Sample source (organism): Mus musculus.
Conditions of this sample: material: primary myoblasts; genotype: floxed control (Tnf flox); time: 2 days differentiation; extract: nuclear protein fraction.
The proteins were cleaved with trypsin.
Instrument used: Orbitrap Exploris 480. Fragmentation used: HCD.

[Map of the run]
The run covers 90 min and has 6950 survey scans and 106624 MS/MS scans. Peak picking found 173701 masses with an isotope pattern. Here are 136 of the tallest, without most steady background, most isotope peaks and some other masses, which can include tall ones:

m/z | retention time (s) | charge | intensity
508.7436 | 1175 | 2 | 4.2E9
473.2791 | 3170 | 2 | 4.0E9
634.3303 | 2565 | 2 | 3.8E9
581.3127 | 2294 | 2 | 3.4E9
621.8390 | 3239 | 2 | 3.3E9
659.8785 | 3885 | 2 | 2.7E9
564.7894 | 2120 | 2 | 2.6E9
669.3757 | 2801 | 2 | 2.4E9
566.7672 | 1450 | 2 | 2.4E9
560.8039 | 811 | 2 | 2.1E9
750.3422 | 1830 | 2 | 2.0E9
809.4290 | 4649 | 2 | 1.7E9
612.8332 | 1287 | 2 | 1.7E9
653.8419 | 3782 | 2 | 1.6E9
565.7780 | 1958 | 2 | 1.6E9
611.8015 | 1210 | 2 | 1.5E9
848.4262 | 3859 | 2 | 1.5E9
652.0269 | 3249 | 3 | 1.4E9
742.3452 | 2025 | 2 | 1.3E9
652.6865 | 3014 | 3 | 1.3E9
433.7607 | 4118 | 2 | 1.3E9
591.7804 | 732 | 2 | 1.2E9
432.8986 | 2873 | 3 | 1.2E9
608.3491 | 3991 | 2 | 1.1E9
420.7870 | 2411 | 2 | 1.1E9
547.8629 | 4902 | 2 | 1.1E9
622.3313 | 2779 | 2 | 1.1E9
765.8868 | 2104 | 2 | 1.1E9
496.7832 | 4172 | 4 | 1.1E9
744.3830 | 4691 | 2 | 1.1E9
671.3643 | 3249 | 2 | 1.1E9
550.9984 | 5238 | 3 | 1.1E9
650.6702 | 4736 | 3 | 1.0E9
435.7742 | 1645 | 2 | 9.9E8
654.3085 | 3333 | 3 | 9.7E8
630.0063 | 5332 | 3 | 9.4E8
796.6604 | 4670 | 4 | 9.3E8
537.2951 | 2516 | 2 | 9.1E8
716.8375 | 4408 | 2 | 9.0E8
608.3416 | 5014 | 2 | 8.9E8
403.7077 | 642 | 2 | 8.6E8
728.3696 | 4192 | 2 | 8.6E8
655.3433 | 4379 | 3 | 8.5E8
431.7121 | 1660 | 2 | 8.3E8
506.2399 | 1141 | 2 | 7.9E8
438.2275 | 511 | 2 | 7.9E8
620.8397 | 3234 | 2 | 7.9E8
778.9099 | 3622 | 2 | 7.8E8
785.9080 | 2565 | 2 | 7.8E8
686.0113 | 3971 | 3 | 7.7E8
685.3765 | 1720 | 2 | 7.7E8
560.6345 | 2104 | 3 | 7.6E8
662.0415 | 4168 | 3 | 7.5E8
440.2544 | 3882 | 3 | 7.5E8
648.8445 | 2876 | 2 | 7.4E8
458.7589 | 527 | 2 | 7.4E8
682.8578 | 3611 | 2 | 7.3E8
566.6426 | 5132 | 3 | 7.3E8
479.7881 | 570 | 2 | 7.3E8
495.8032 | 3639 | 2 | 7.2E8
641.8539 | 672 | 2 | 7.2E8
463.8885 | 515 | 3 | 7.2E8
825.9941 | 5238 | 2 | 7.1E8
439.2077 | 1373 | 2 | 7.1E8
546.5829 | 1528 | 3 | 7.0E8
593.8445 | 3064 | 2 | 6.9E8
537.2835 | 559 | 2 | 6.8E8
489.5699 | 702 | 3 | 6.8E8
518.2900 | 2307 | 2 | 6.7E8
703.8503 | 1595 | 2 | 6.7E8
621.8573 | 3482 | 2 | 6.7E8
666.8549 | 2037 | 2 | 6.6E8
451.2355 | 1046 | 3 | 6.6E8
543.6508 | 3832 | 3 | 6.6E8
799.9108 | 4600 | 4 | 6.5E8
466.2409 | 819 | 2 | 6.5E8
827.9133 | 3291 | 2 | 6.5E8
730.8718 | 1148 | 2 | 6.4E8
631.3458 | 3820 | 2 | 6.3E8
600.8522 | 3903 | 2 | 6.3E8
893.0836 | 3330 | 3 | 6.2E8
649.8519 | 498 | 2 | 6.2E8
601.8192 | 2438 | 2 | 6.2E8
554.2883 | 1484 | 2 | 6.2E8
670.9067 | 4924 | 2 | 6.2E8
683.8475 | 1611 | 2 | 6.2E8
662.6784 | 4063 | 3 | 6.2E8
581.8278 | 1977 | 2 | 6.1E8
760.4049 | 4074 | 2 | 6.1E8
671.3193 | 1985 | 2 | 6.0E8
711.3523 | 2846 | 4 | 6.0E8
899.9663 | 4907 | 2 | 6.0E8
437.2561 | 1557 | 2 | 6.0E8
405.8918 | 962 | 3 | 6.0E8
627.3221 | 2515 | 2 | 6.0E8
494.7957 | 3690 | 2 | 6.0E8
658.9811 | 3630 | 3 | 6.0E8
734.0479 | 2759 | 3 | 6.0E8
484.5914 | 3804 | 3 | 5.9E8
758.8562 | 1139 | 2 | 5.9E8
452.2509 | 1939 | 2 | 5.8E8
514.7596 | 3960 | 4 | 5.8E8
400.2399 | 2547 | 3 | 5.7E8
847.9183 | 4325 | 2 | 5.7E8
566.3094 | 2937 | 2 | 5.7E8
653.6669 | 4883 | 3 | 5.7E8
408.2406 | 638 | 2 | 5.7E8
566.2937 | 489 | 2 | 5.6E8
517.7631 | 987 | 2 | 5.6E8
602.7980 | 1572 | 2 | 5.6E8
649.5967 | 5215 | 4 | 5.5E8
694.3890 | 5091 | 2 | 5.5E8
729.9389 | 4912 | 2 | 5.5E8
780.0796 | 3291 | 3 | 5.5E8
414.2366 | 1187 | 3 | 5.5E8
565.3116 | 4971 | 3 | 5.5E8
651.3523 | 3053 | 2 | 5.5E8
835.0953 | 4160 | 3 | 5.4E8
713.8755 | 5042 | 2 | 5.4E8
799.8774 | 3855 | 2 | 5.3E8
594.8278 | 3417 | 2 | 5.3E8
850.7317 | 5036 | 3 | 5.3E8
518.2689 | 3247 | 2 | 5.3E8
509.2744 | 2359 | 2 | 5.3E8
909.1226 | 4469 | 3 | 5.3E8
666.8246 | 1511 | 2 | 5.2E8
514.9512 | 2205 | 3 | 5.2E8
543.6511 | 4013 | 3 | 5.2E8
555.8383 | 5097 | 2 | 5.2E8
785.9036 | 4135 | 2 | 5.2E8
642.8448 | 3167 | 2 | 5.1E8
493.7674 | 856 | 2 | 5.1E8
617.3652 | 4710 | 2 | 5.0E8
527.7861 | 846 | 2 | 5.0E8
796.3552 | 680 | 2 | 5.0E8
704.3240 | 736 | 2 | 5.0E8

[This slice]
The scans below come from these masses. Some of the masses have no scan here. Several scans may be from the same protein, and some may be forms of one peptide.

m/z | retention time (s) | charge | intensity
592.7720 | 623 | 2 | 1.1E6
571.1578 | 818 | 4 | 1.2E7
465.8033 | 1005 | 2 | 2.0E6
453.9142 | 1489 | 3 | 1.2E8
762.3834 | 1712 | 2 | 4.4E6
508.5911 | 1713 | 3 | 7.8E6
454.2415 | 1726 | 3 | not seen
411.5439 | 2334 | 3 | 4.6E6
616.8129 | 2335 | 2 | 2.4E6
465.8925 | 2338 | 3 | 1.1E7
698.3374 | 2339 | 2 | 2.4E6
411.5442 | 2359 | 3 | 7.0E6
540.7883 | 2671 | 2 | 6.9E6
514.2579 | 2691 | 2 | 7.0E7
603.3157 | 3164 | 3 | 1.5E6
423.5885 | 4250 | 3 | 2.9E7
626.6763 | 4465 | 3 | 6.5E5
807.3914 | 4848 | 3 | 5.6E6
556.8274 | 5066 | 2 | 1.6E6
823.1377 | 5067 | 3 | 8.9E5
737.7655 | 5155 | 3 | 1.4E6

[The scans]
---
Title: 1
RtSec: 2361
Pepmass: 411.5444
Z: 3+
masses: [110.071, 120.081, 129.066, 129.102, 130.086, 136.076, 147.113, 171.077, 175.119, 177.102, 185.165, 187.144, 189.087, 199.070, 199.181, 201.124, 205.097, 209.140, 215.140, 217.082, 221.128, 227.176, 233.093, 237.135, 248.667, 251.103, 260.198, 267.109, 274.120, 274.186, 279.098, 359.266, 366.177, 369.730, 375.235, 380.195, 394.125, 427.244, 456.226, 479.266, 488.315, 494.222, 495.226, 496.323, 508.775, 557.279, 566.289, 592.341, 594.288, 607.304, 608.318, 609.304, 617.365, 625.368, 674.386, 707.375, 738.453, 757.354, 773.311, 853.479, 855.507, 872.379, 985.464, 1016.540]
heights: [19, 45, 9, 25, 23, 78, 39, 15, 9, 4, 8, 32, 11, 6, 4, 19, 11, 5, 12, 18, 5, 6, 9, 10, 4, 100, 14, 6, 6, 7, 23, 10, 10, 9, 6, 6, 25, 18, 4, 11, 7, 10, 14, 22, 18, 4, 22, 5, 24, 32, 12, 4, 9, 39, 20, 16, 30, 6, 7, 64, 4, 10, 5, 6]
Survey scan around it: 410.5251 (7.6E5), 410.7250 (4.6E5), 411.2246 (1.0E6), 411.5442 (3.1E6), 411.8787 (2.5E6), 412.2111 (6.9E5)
Peaks accounted for:
110.071,immonium H
129.102,y1-H2O
130.086,y1-NH3
136.076,immonium Y
147.113,y1
189.087,a2
199.070,b2-H2O
209.140,int. HV-CO
217.082,b2
237.135,int. HV
248.667,y4++
251.103,int. N[+0.9840]Y-CO
260.198,y2
267.109,int. EH
279.098,int. N[+0.9840]Y
359.266,y3
366.177,int. EHV
369.730,y6++
380.195,int. IEH
394.125,int. N[+0.9840]YD
427.244,y7++
479.266,int. IEHV
496.323,y4
508.775,y8++
557.279,y9-H2O++
566.289,y9++
625.368,y5
738.453,y6
853.479,y7
1016.540,y8
Putative peptide: TN[+0.9840]YDIEHVIK
Conf.: firm, 99%
Could also be: none close

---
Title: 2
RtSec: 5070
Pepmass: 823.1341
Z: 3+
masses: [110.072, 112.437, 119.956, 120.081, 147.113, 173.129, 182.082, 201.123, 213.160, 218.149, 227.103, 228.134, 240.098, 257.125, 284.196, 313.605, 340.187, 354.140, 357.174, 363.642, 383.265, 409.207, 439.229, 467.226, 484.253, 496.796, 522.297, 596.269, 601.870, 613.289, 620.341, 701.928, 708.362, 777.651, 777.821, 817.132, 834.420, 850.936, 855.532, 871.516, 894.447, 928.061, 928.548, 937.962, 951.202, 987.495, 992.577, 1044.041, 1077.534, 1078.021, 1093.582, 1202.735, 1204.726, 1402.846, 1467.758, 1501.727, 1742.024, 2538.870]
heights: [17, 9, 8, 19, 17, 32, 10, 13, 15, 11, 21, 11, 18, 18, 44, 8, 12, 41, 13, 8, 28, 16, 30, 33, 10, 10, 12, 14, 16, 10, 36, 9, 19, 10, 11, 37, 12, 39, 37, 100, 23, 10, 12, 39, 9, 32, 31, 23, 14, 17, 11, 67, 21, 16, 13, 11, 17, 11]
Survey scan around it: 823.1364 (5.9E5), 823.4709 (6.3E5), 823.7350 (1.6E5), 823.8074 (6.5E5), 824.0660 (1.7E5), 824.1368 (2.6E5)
Peaks accounted for:
110.072,immonium H
147.113,y1
201.123,y2-NH3
218.149,y2
227.103,int. PE
228.134,int. NI
240.098,b2-NH3
257.125,b2
340.187,int. EIP
354.140,b3-NH3
467.226,b4-NH3
484.253,b4
496.796,y9++
596.269,b5-NH3
601.870,y11++
613.289,b5
701.928,y13++
708.362,b6-H2O
817.132,parent-H2O+++
855.532,y8
871.516,y16++
928.061,y17++
992.577,y9
1202.735,y11
1402.846,y13
1742.024,y16
Putative peptide: QQNIEIPEISLPIHPIITNVAK
Conf.: good, 90%
Could also be: none close

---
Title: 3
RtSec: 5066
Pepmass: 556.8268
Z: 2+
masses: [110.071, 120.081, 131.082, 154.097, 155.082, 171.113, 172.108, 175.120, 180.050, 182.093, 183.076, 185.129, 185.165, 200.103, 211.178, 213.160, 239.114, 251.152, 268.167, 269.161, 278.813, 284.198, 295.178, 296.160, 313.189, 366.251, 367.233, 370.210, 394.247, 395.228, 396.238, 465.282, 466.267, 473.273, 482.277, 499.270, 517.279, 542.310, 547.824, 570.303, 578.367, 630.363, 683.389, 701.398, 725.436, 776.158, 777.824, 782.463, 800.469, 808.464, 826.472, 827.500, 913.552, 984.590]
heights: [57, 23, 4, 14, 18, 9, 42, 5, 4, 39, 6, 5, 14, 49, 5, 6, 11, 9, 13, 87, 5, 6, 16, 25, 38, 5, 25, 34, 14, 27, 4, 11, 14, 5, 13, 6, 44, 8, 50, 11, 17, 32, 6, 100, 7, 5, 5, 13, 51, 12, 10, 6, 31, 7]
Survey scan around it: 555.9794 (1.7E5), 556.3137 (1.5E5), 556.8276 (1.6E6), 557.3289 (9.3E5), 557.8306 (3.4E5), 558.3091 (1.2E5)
Peaks accounted for:
110.071,immonium H
120.081,immonium F
171.113,int. VA
172.108,a2
182.093,b2-H2O
183.076,b2-NH3
185.129,int. AL
185.165,int. LV-CO
200.103,b2
213.160,int. LV
239.114,int. TH
251.152,y2-H2O
269.161,y2
284.198,int. ALV
295.178,b3-H2O
296.160,b3-NH3
313.189,b3
370.210,y3
394.247,b4-H2O
395.228,b4-NH3
465.282,b5-H2O
466.267,b5-NH3
482.277,b9-H2O++
499.270,y4-H2O
517.279,y4
547.824,parent-H2O++
578.367,b6-H2O
630.363,y5
683.389,y6-H2O
701.398,y6
725.436,b7-H2O
782.463,y7-H2O
800.469,y7
913.552,y8
984.590,y9
Putative peptide: QALVAIFTHL
Conf.: firm, 99%
Could also be: none close

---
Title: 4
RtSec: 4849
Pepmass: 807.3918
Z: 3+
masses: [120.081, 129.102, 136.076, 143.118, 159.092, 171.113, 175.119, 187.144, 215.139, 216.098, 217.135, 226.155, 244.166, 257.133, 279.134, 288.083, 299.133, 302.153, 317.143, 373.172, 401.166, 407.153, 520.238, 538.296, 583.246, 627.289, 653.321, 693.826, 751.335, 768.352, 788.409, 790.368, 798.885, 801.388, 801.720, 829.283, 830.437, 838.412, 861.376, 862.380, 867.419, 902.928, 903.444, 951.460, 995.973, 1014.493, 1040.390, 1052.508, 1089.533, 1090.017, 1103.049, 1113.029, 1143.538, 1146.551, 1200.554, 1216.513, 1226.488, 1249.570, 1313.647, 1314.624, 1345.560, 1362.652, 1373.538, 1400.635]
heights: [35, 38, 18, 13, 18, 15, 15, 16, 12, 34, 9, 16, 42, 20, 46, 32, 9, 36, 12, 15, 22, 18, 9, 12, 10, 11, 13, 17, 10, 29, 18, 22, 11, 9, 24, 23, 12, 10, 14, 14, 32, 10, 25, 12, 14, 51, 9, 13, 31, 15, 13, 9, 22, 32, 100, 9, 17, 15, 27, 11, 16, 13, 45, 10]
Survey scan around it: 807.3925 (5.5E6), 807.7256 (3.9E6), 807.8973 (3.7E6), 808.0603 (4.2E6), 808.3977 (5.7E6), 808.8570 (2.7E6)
Peaks accounted for:
136.076,immonium Y
175.119,y1
216.098,b2
299.133,b3-H2O
317.143,b3
627.289,y5
790.368,y6
801.388,parent-H2O+++
801.720,parent-NH3+++
838.412,y14++
902.928,y15++
903.444,y7
995.973,y17++
1052.508,y18++
1089.533,y9
1103.049,y19++
1249.570,y10
1362.652,y11
1400.635,b13-H2O
Putative peptide: SQTLDAEVDVLC[+57.0215]SVLYSNHNR
Conf.: firm, 99%
Could also be: none close

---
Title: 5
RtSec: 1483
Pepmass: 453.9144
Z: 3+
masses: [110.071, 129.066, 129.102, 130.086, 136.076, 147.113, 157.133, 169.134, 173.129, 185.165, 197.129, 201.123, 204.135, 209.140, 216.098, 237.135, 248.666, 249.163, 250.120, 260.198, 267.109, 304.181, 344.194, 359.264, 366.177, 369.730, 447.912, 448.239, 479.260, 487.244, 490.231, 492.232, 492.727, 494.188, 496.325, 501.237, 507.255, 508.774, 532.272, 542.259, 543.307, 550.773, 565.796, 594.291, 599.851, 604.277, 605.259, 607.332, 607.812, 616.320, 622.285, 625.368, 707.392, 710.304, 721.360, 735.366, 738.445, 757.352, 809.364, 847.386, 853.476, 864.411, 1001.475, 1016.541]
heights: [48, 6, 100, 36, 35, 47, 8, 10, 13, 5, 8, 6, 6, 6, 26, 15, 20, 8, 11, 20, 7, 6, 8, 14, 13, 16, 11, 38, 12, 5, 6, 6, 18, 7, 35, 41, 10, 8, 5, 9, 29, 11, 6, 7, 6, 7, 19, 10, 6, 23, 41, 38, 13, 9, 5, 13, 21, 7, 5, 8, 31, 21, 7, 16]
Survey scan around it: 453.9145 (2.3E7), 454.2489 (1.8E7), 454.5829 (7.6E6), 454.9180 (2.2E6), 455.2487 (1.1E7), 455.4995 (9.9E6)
Against scan 1, the neutral mass is about 127.11 Da heavier. Recurring here: scan 1's y4, y4++, y5, y6, y6++, y7, y8 and y8++. Shifted by that mass: that scan's b2 to 344.194 (b3 here).
Peaks accounted for:
110.071,immonium H
129.102,y1-H2O
130.086,y1-NH3
136.076,immonium Y
147.113,y1
209.140,int. HV-CO
216.098,int. TN
237.135,int. HV
248.666,y4++
260.198,y2
267.109,int. EH
304.181,y5-H2O++
344.194,b3
359.264,y3
366.177,int. EHV
369.730,y6++
447.912,parent-H2O+++
448.239,parent-NH3+++
479.260,a4
490.231,b4-NH3
492.232,b8-H2O++
492.727,b8-NH3++
494.188,int. TNYD
496.325,y4
501.237,b8++
507.255,b4
508.774,y8++
542.259,b9-NH3++
550.773,b9++
565.796,y9++
594.291,a5
604.277,b5-H2O
605.259,b5-NH3
607.812,y10-NH3++
616.320,y10++
622.285,b5
625.368,y5
735.366,b6
738.445,y6
847.386,b7-NH3
853.476,y7
864.411,b7
1001.475,b8
1016.541,y8
Putative peptide: KTNYDIEHVIK
Conf.: firm, 99%
Could also be: none close

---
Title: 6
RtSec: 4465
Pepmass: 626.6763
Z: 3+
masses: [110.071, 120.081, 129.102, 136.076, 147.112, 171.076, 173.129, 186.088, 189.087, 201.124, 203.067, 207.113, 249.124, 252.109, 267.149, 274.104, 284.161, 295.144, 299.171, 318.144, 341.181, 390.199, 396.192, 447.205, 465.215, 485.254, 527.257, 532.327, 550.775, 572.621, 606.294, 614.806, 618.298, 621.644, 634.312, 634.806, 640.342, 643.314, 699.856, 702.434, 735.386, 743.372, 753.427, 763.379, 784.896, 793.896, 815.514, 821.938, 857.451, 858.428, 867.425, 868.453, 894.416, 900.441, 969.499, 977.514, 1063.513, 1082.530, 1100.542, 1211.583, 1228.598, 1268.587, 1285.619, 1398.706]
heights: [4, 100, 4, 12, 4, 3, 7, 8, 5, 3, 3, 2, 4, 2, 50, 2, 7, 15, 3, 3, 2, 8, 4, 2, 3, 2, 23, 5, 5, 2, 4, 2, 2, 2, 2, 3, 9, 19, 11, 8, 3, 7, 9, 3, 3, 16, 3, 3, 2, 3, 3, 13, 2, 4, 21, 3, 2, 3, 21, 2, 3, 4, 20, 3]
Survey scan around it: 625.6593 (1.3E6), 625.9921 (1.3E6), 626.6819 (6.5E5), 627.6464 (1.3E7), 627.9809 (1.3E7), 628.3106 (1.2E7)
Peaks accounted for:
120.081,immonium F
136.076,immonium Y
341.181,b3-H2O
532.327,y4
702.434,y6
815.514,y7
900.441,b8
1063.513,b9
Putative peptide: KETVQNEAYLGLPIFR
Conf.: good, 90%
Could also be: none close

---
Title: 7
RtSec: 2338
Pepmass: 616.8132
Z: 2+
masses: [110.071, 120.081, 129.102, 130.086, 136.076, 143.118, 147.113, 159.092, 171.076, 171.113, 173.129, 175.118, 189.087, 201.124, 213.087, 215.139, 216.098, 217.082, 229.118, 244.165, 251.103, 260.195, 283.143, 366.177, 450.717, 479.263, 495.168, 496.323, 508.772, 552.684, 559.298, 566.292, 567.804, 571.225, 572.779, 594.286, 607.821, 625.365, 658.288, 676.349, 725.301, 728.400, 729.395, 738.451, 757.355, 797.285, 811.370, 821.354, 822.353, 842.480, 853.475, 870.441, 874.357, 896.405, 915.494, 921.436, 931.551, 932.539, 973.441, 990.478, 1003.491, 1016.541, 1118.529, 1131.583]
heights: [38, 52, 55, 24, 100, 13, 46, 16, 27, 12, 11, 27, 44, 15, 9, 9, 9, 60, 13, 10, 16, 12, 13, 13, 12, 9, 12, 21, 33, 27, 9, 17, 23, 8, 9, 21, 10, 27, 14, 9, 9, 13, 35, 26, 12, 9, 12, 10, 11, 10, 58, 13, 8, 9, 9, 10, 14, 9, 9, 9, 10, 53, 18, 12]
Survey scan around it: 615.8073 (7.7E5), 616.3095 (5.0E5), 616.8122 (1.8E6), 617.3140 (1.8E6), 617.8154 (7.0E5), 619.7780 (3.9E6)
Same neutral mass as scan 1, at another charge and at about the same time. The peaks in common include scan 1's y2, y4, y5, y6, y7, y8, y8++ and y9++.
Peaks accounted for:
110.071,immonium H
129.102,y1-H2O
130.086,y1-NH3
136.076,immonium Y
147.113,y1
189.087,a2
201.124,int. DI-CO
217.082,b2
229.118,int. DI
260.195,y2
366.177,int. EHV
479.263,int. IEHV
495.168,b4
496.323,y4
508.772,y8++
566.292,y9++
625.365,y5
738.451,y6
853.475,y7
874.357,b7
1016.541,y8
Putative peptide: TN[+0.9840]YDIEHVIK
Conf.: firm, 99%
Could also be: none close

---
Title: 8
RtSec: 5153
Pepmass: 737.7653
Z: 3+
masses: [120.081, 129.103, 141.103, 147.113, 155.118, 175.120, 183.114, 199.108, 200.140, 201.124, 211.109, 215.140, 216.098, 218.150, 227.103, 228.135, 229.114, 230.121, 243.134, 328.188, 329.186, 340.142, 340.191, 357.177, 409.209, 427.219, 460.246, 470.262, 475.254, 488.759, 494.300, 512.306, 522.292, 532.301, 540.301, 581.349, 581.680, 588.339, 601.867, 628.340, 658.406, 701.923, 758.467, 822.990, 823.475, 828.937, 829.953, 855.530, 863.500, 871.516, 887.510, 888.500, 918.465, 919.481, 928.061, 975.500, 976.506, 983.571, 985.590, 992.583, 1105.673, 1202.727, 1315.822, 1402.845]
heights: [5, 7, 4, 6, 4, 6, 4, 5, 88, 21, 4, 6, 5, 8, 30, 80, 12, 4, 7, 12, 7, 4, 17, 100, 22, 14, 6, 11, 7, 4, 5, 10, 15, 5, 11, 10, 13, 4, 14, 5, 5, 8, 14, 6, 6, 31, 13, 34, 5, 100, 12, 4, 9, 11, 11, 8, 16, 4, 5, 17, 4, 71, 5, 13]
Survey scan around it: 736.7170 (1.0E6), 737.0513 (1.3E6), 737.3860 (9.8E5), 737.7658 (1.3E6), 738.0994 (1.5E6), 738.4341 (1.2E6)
Compared with scan 2, the neutral mass is about 256.11 Da lighter. Recurring here: that scan's y8, y9, y11, y11++, y13, y13++, y16++ and y17++. Moved by the same mass: that scan's b5 to 357.177 (b3 here).
Peaks accounted for:
129.103,y1-H2O
147.113,y1
199.108,int. PE-CO
200.140,a2
201.124,y2-NH3
211.109,b2-NH3
215.140,int. IT
216.098,int. TN
218.150,y2
227.103,int. PE
228.135,b2
243.134,int. IE
329.186,a3
357.177,b3
427.219,int. PEIS
470.262,b4
540.301,int. PEISL
601.867,y11++
658.406,y12++
701.923,y13++
822.990,y15++
855.530,y8
871.516,y16++
928.061,y17++
983.571,y18-H2O++
992.583,y9
1105.673,y10
1202.727,y11
1315.822,y12
1402.845,y13
Putative peptide: NIEIPEISLPIHPIITNVAK
Conf.: firm, 99%
Could also be: none close

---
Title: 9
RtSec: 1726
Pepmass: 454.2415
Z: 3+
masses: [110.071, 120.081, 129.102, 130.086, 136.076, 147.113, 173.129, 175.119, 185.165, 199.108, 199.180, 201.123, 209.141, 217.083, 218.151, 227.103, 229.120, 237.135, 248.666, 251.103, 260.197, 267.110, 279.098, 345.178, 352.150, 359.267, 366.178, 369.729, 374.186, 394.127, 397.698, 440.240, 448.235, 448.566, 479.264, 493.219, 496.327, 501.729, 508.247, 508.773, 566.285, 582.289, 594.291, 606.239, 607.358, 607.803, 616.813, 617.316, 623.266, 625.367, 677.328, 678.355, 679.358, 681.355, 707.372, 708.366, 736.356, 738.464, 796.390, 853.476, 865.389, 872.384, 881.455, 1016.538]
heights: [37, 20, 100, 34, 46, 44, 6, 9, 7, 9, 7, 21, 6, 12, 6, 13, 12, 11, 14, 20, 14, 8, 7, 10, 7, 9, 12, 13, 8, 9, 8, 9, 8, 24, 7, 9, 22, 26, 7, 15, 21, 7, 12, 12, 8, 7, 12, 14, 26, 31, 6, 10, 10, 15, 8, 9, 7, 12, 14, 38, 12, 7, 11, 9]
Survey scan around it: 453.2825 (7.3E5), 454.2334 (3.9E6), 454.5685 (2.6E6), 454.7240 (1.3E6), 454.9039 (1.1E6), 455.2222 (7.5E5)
Compared with scan 5, this peptide measures about 0.98 Da heavier. Shared peaks include scan 5's y3, y4, y4++, y5, y6++, y7, y8 and y8++. Shifted by that mass: scan 5's b3 to 345.178, b4 to 508.247, b5 to 623.266, b6 to 736.356, b7 to 865.389.
Peaks accounted for:
110.071,immonium H
129.102,y1-H2O
130.086,y1-NH3
136.076,immonium Y
147.113,y1
201.123,int. DI-CO
209.141,int. HV-CO
217.083,int. TN[+0.9840]
229.120,int. DI
237.135,int. HV
248.666,y4++
251.103,int. N[+0.9840]Y-CO
260.197,y2
267.110,int. EH
279.098,int. N[+0.9840]Y
345.178,b3
359.267,y3
366.178,int. EHV
369.729,y6++
394.127,int. N[+0.9840]YD
448.235,parent-H2O+++
448.566,parent-NH3+++
479.264,int. IEHV
493.219,b8-NH3++
496.327,y4
501.729,b8++
508.247,b4
508.773,y8++
566.285,y9++
606.239,b5-NH3
607.358,y5-H2O
607.803,b10++
616.813,y10++
617.316,y10++ isotope
623.266,b5
625.367,y5
736.356,b6
738.464,y6
853.476,y7
865.389,b7
1016.538,y8
Putative peptide: KTN[+0.9840]YDIEHVIK
Conf.: firm, 99%
Could also be: none close

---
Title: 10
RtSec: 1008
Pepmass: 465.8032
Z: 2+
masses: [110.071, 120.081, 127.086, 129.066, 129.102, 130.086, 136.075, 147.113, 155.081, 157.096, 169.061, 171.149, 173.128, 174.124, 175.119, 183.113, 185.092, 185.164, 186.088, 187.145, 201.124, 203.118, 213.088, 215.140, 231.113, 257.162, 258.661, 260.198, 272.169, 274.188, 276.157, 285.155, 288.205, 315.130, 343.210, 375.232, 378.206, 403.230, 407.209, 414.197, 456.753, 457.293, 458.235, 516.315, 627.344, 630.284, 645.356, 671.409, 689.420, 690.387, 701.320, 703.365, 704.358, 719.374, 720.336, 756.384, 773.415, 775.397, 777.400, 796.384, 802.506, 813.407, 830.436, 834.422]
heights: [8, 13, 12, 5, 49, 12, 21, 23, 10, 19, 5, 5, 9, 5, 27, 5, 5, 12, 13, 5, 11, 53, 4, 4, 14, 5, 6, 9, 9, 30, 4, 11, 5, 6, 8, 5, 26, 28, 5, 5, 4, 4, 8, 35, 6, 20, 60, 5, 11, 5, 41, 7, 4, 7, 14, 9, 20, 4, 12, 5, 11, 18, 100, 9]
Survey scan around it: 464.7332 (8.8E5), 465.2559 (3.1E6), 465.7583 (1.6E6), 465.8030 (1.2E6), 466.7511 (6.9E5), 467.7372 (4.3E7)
Peaks accounted for:
129.102,y1-H2O
130.086,y1-NH3
147.113,y1
260.198,y2
457.293,parent-NH3++
671.409,b6
689.420,y6
802.506,y7
Putative peptide: KLQSTLLK
Conf.: fair, 75%
Could also be: KLKETLAK (speculative, 10%)
The evidence is split between these peptides.

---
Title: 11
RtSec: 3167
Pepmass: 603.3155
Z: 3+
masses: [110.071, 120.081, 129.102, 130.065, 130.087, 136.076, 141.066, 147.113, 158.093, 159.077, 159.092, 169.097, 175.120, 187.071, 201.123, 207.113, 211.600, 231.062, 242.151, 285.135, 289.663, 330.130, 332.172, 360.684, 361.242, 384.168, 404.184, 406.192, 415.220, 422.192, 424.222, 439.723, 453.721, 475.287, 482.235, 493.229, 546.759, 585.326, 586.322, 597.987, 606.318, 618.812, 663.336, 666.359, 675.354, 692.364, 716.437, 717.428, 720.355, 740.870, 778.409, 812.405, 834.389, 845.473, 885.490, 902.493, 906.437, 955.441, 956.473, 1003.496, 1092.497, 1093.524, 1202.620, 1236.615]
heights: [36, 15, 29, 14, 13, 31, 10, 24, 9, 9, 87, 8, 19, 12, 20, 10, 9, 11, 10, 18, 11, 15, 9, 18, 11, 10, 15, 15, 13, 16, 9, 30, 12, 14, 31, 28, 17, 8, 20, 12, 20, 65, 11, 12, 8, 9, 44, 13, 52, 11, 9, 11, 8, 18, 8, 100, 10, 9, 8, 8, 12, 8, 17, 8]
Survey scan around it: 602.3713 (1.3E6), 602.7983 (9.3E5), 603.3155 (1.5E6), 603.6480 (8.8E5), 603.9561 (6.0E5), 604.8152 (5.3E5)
Peaks accounted for:
110.071,immonium H
120.081,immonium F
129.102,y1-H2O
130.087,y1-NH3
147.113,y1
159.077,int. GE-CO
159.092,immonium W
187.071,int. GE
211.600,b3++
242.151,int. LQ
285.135,b2
332.172,b6++
360.684,b7++
361.242,y3
404.184,b3-H2O
422.192,b3
453.721,b8++
475.287,y4
482.235,b9++
493.229,b4
546.759,b10++
585.326,y5-H2O
586.322,y5-NH3
606.318,b5
663.336,b6
692.364,a7
716.437,y6
720.355,b7
845.473,y7
902.493,y8
906.437,b8
1092.497,b10
1202.620,y11
Putative peptide: HFHALGGWGELQNTIK
Conf.: firm, 99%
Could also be: none close

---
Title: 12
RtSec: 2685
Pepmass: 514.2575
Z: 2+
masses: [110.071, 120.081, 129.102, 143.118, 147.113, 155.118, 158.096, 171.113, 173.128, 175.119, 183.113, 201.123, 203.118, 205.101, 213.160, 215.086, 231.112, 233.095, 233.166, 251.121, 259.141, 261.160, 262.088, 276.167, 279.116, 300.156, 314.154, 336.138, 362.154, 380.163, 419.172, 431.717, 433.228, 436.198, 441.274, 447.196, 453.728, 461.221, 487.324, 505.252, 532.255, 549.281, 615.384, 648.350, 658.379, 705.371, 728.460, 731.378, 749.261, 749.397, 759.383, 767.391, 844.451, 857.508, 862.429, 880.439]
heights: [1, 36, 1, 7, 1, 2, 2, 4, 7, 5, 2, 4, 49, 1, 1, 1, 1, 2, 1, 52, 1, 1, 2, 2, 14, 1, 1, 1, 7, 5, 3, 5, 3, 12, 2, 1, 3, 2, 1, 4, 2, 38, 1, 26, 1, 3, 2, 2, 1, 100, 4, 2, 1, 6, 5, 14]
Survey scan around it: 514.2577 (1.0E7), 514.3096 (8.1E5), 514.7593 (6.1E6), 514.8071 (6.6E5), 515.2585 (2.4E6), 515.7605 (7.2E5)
Peaks accounted for:
120.081,immonium F
173.128,int. TV-CO
175.119,y1
183.113,int. TV-H2O
201.123,int. TV
205.101,int. MT-CO
213.160,int. VL
215.086,int. MT-H2O
233.095,int. MT
251.121,a2
259.141,y2-NH3
276.167,y2
279.116,b2
362.154,b3-H2O
380.163,b3
419.172,y3-NH3
431.717,y7-H2O++
436.198,y3
461.221,b4-H2O
505.252,parent-H2O++
532.255,y4-NH3
549.281,y4
648.350,y5
749.397,y6
862.429,y7-H2O
880.439,y7
Putative peptide: FMTVLC[+57.0215]TR
Conf.: firm, 99%
Could also be: none close

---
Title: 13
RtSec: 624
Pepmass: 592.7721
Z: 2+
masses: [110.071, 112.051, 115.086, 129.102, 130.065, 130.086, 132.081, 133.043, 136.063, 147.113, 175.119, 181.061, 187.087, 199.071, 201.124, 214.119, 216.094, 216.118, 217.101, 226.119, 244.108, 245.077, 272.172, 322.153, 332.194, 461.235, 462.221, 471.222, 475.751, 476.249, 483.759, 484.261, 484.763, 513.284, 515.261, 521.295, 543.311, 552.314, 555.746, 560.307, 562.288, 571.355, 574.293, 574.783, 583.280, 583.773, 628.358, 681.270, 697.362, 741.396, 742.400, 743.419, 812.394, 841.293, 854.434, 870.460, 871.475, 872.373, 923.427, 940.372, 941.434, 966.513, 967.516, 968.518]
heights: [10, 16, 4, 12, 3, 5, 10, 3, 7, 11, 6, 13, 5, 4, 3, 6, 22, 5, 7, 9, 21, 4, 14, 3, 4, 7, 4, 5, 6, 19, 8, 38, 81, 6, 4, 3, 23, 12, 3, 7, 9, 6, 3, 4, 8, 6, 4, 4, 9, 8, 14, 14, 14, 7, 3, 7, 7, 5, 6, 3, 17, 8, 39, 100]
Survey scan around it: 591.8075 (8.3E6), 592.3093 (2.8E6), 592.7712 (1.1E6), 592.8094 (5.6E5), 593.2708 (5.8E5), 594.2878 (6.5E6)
Peaks accounted for:
110.071,immonium H
129.102,y1-H2O
130.086,y1-NH3
147.113,y1
244.108,b2
332.194,y3
461.235,y4
462.221,y8-H2O++
471.222,y8++
555.746,y9-NH3++
560.307,y5
583.773,parent-H2O++
697.362,y6
812.394,y7
923.427,y8-H2O
941.434,y8
Putative peptide: GWEN[+0.9840]HVEGQK
Conf.: firm, 99%
Could also be: none close

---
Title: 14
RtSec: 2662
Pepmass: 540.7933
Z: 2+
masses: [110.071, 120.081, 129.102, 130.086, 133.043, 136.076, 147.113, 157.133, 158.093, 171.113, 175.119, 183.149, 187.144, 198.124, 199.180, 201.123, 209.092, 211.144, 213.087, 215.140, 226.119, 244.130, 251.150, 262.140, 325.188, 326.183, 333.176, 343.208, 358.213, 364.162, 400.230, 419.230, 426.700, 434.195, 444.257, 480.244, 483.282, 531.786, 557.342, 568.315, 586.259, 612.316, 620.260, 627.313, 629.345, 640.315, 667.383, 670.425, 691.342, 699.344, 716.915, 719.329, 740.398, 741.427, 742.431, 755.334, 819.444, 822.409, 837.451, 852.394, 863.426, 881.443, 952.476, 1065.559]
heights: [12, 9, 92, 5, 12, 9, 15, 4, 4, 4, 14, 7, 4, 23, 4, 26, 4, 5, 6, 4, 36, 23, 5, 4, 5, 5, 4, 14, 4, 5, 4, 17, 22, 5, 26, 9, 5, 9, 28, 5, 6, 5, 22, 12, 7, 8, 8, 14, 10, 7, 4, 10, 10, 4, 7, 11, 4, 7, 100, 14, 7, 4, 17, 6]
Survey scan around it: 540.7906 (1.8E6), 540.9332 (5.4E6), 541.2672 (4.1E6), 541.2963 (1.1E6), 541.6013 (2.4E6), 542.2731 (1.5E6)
Peaks accounted for:
120.081,immonium F
129.102,y1-H2O
130.086,y1-NH3
147.113,y1
226.119,b2-H2O
244.130,b2
262.140,y2
333.176,y3
358.213,int. PLF
419.230,y7++
480.244,y4
483.282,y8++
531.786,parent-H2O++
627.313,y5
691.342,int. PLFFAD
740.398,y6
819.444,b7
837.451,y7
Putative peptide: N[+0.9840]KPLFFADK
Conf.: good, 95%
Could also be: none close

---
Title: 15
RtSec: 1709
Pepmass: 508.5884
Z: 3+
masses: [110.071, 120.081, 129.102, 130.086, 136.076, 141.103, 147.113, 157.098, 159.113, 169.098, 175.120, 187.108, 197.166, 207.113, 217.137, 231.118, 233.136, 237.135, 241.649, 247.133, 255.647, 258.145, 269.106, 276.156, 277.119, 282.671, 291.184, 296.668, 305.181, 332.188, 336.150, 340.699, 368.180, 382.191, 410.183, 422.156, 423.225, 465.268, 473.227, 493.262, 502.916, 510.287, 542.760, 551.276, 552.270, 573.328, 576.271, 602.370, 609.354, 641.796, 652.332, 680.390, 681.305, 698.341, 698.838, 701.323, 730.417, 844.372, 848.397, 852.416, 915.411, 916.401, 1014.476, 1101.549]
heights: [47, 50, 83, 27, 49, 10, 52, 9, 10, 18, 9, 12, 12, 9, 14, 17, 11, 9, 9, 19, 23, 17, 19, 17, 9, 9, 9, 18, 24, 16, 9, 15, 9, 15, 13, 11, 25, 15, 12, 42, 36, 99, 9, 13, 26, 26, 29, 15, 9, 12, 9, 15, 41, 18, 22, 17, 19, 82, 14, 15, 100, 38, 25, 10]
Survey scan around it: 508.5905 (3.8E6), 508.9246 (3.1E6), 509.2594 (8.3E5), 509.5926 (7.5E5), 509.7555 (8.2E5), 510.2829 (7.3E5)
Peaks accounted for:
110.071,immonium H
120.081,immonium F
129.102,y1-H2O
130.086,y1-NH3
136.076,immonium Y
147.113,y1
237.135,int. HV
247.133,b4-NH3++
255.647,b4++
258.145,y2-H2O
269.106,int. MH
276.156,y2
277.119,int. EF
296.668,b5-NH3++
305.181,b5++
332.188,b6-NH3++
340.699,b6++
382.191,int. LMH
422.156,int. YEE
423.225,y3
493.262,b4-NH3
502.916,parent-NH3+++
510.287,b4
542.760,b9-NH3++
551.276,b9++
552.270,y4
576.271,y9++
609.354,b5
641.796,y10++
680.390,b6
681.305,y5
698.341,y11++
698.838,y11++ isotope
844.372,y6
915.411,y7
1014.476,y8
1101.549,b9
Putative peptide: KLMHVAYEEFEK
Conf.: good, 90%
Could also be: none close

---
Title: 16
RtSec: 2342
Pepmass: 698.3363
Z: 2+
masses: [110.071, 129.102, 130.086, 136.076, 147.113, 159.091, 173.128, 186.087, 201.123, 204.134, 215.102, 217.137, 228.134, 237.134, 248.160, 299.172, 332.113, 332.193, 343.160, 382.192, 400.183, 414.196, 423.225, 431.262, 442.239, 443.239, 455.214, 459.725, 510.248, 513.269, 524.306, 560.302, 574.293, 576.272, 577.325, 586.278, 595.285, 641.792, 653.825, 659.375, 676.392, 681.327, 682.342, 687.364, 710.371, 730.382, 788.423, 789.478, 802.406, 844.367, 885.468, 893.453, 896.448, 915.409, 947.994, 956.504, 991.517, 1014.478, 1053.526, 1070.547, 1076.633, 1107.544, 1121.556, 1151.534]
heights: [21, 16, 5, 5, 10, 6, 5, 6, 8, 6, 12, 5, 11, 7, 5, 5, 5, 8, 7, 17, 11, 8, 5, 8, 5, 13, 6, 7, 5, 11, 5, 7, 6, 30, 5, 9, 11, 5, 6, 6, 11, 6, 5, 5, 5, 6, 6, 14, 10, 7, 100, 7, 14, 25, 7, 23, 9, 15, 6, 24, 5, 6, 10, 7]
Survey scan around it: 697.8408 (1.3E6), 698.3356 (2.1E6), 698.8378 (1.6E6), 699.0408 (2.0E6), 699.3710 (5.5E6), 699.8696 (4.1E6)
Relative to scan 15, the neutral mass is about 128.09 Da lighter. Shared peaks include scan 15's y1, y3, y6, y7, y8, y9++ and y10++. Moved by the same mass: that scan's b4 to 382.192 (b3 here).
Peaks accounted for:
110.071,immonium H
129.102,y1-H2O
130.086,y1-NH3
136.076,immonium Y
147.113,y1
217.137,a2
382.192,b3
423.225,y3
576.272,y9++
641.792,y10++
844.367,y6
915.409,y7
1014.478,y8
1151.534,y9
Putative peptide: LMHVAYEEFEK
Conf.: firm, 99%
Could also be: none close

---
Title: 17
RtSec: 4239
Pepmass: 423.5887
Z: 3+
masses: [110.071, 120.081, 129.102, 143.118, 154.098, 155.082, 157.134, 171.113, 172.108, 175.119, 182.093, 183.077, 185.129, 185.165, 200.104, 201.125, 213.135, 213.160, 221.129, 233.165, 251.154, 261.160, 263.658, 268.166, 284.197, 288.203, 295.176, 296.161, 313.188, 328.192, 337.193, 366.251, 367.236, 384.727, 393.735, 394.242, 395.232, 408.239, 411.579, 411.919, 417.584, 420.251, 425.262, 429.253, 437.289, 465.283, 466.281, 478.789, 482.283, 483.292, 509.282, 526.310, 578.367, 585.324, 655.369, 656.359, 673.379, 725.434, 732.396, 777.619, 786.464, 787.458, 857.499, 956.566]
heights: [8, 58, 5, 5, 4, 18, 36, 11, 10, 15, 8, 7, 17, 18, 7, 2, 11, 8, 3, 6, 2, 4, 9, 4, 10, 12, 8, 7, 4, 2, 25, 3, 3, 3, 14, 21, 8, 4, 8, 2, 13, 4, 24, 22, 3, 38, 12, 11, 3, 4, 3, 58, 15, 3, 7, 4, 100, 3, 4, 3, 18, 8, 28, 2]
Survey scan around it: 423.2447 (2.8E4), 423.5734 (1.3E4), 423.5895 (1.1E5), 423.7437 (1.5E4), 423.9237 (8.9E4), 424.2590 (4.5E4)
Compared with scan 3, the neutral mass is about 156.11 Da heavier. The peaks in common include scan 3's b2 and b3. Shifted by that mass: that scan's y2 to 425.262 (y3 here), y3 to 526.310 (y4 here), y4 to 673.379 (y5 here), y5 to 786.464 (y6 here), y6 to 857.499 (y7 here).
Peaks accounted for:
110.071,immonium H
120.081,immonium F
143.118,int. VA-CO
157.134,int. AL-CO
171.113,int. VA
172.108,a2
175.119,y1
182.093,b2-H2O
183.077,b2-NH3
185.129,int. AL
185.165,int. LV-CO
200.104,b2
213.135,y3++
213.160,int. LV
233.165,int. IF-CO
261.160,int. IF
263.658,y4++
284.197,int. ALV
288.203,y2
295.176,b3-H2O
296.161,b3-NH3
313.188,b3
337.193,y5++
384.727,y6-H2O++
393.735,y6++
394.242,b4-H2O
395.232,b4-NH3
408.239,y3-NH3
417.584,parent-H2O+++
420.251,y7-H2O++
425.262,y3
429.253,y7++
465.283,b5-H2O
478.789,y8++
483.292,b5
509.282,y4-NH3
526.310,y4
578.367,b6-H2O
655.369,y5-H2O
656.359,y5-NH3
673.379,y5
725.434,b7-H2O
786.464,y6
857.499,y7
956.566,y8
Putative peptide: QALVAIFTHLR
Conf.: firm, 99%
Could also be: none close

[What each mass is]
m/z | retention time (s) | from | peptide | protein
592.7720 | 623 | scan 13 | GWEN[+0.9840]HVEGQK | Dync1h1
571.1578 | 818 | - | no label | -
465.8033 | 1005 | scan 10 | KLQSTLLK (uncertain) | Nepro, if the peptide is right
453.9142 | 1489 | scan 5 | KTNYDIEHVIK | Anxa6
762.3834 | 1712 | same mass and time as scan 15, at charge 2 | KLMHVAYEEFEK | Dync1h1
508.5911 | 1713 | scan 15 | KLMHVAYEEFEK | Dync1h1
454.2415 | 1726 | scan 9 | KTN[+0.9840]YDIEHVIK | Anxa6
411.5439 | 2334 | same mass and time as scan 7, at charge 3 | TN[+0.9840]YDIEHVIK | Anxa6
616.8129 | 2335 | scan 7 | TN[+0.9840]YDIEHVIK | Anxa6
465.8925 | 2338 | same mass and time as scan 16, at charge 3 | LMHVAYEEFEK | Dync1h1
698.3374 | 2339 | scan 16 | LMHVAYEEFEK | Dync1h1
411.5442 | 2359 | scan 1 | TN[+0.9840]YDIEHVIK | Anxa6
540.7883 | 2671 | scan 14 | N[+0.9840]KPLFFADK | Anxa6
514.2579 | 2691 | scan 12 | FMTVLC[+57.0215]TR | Anxa6
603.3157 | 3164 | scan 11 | HFHALGGWGELQNTIK | Lta4h
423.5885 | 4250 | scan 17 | QALVAIFTHLR | Dync1h1
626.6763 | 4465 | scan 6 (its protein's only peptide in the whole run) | KETVQNEAYLGLPIFR | Yju2 (rests on one peptide)
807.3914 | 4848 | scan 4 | SQTLDAEVDVLC[+57.0215]SVLYSNHNR | Nepro
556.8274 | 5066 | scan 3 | QALVAIFTHL | Dync1h1
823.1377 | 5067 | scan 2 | QQNIEIPEISLPIHPIITNVAK | Dync1h1
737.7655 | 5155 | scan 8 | NIEIPEISLPIHPIITNVAK | Dync1h1

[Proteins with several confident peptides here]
- Scans 1, 5, 7, 9, 12 and 14: 4 peptides of Annexin A6 (Anxa6, P14824). These scans cover residues 547-554, 569-579 and 599-607 of its 673 residues.
- Scans 2, 3, 8, 13, 15, 16 and 17: 7 peptides of Cytoplasmic dynein 1 heavy chain 1 (Dync1h1, Q9JHU4). These scans cover residues 195-216, 353-363, 398-409 and 670-679 of its 4644 residues.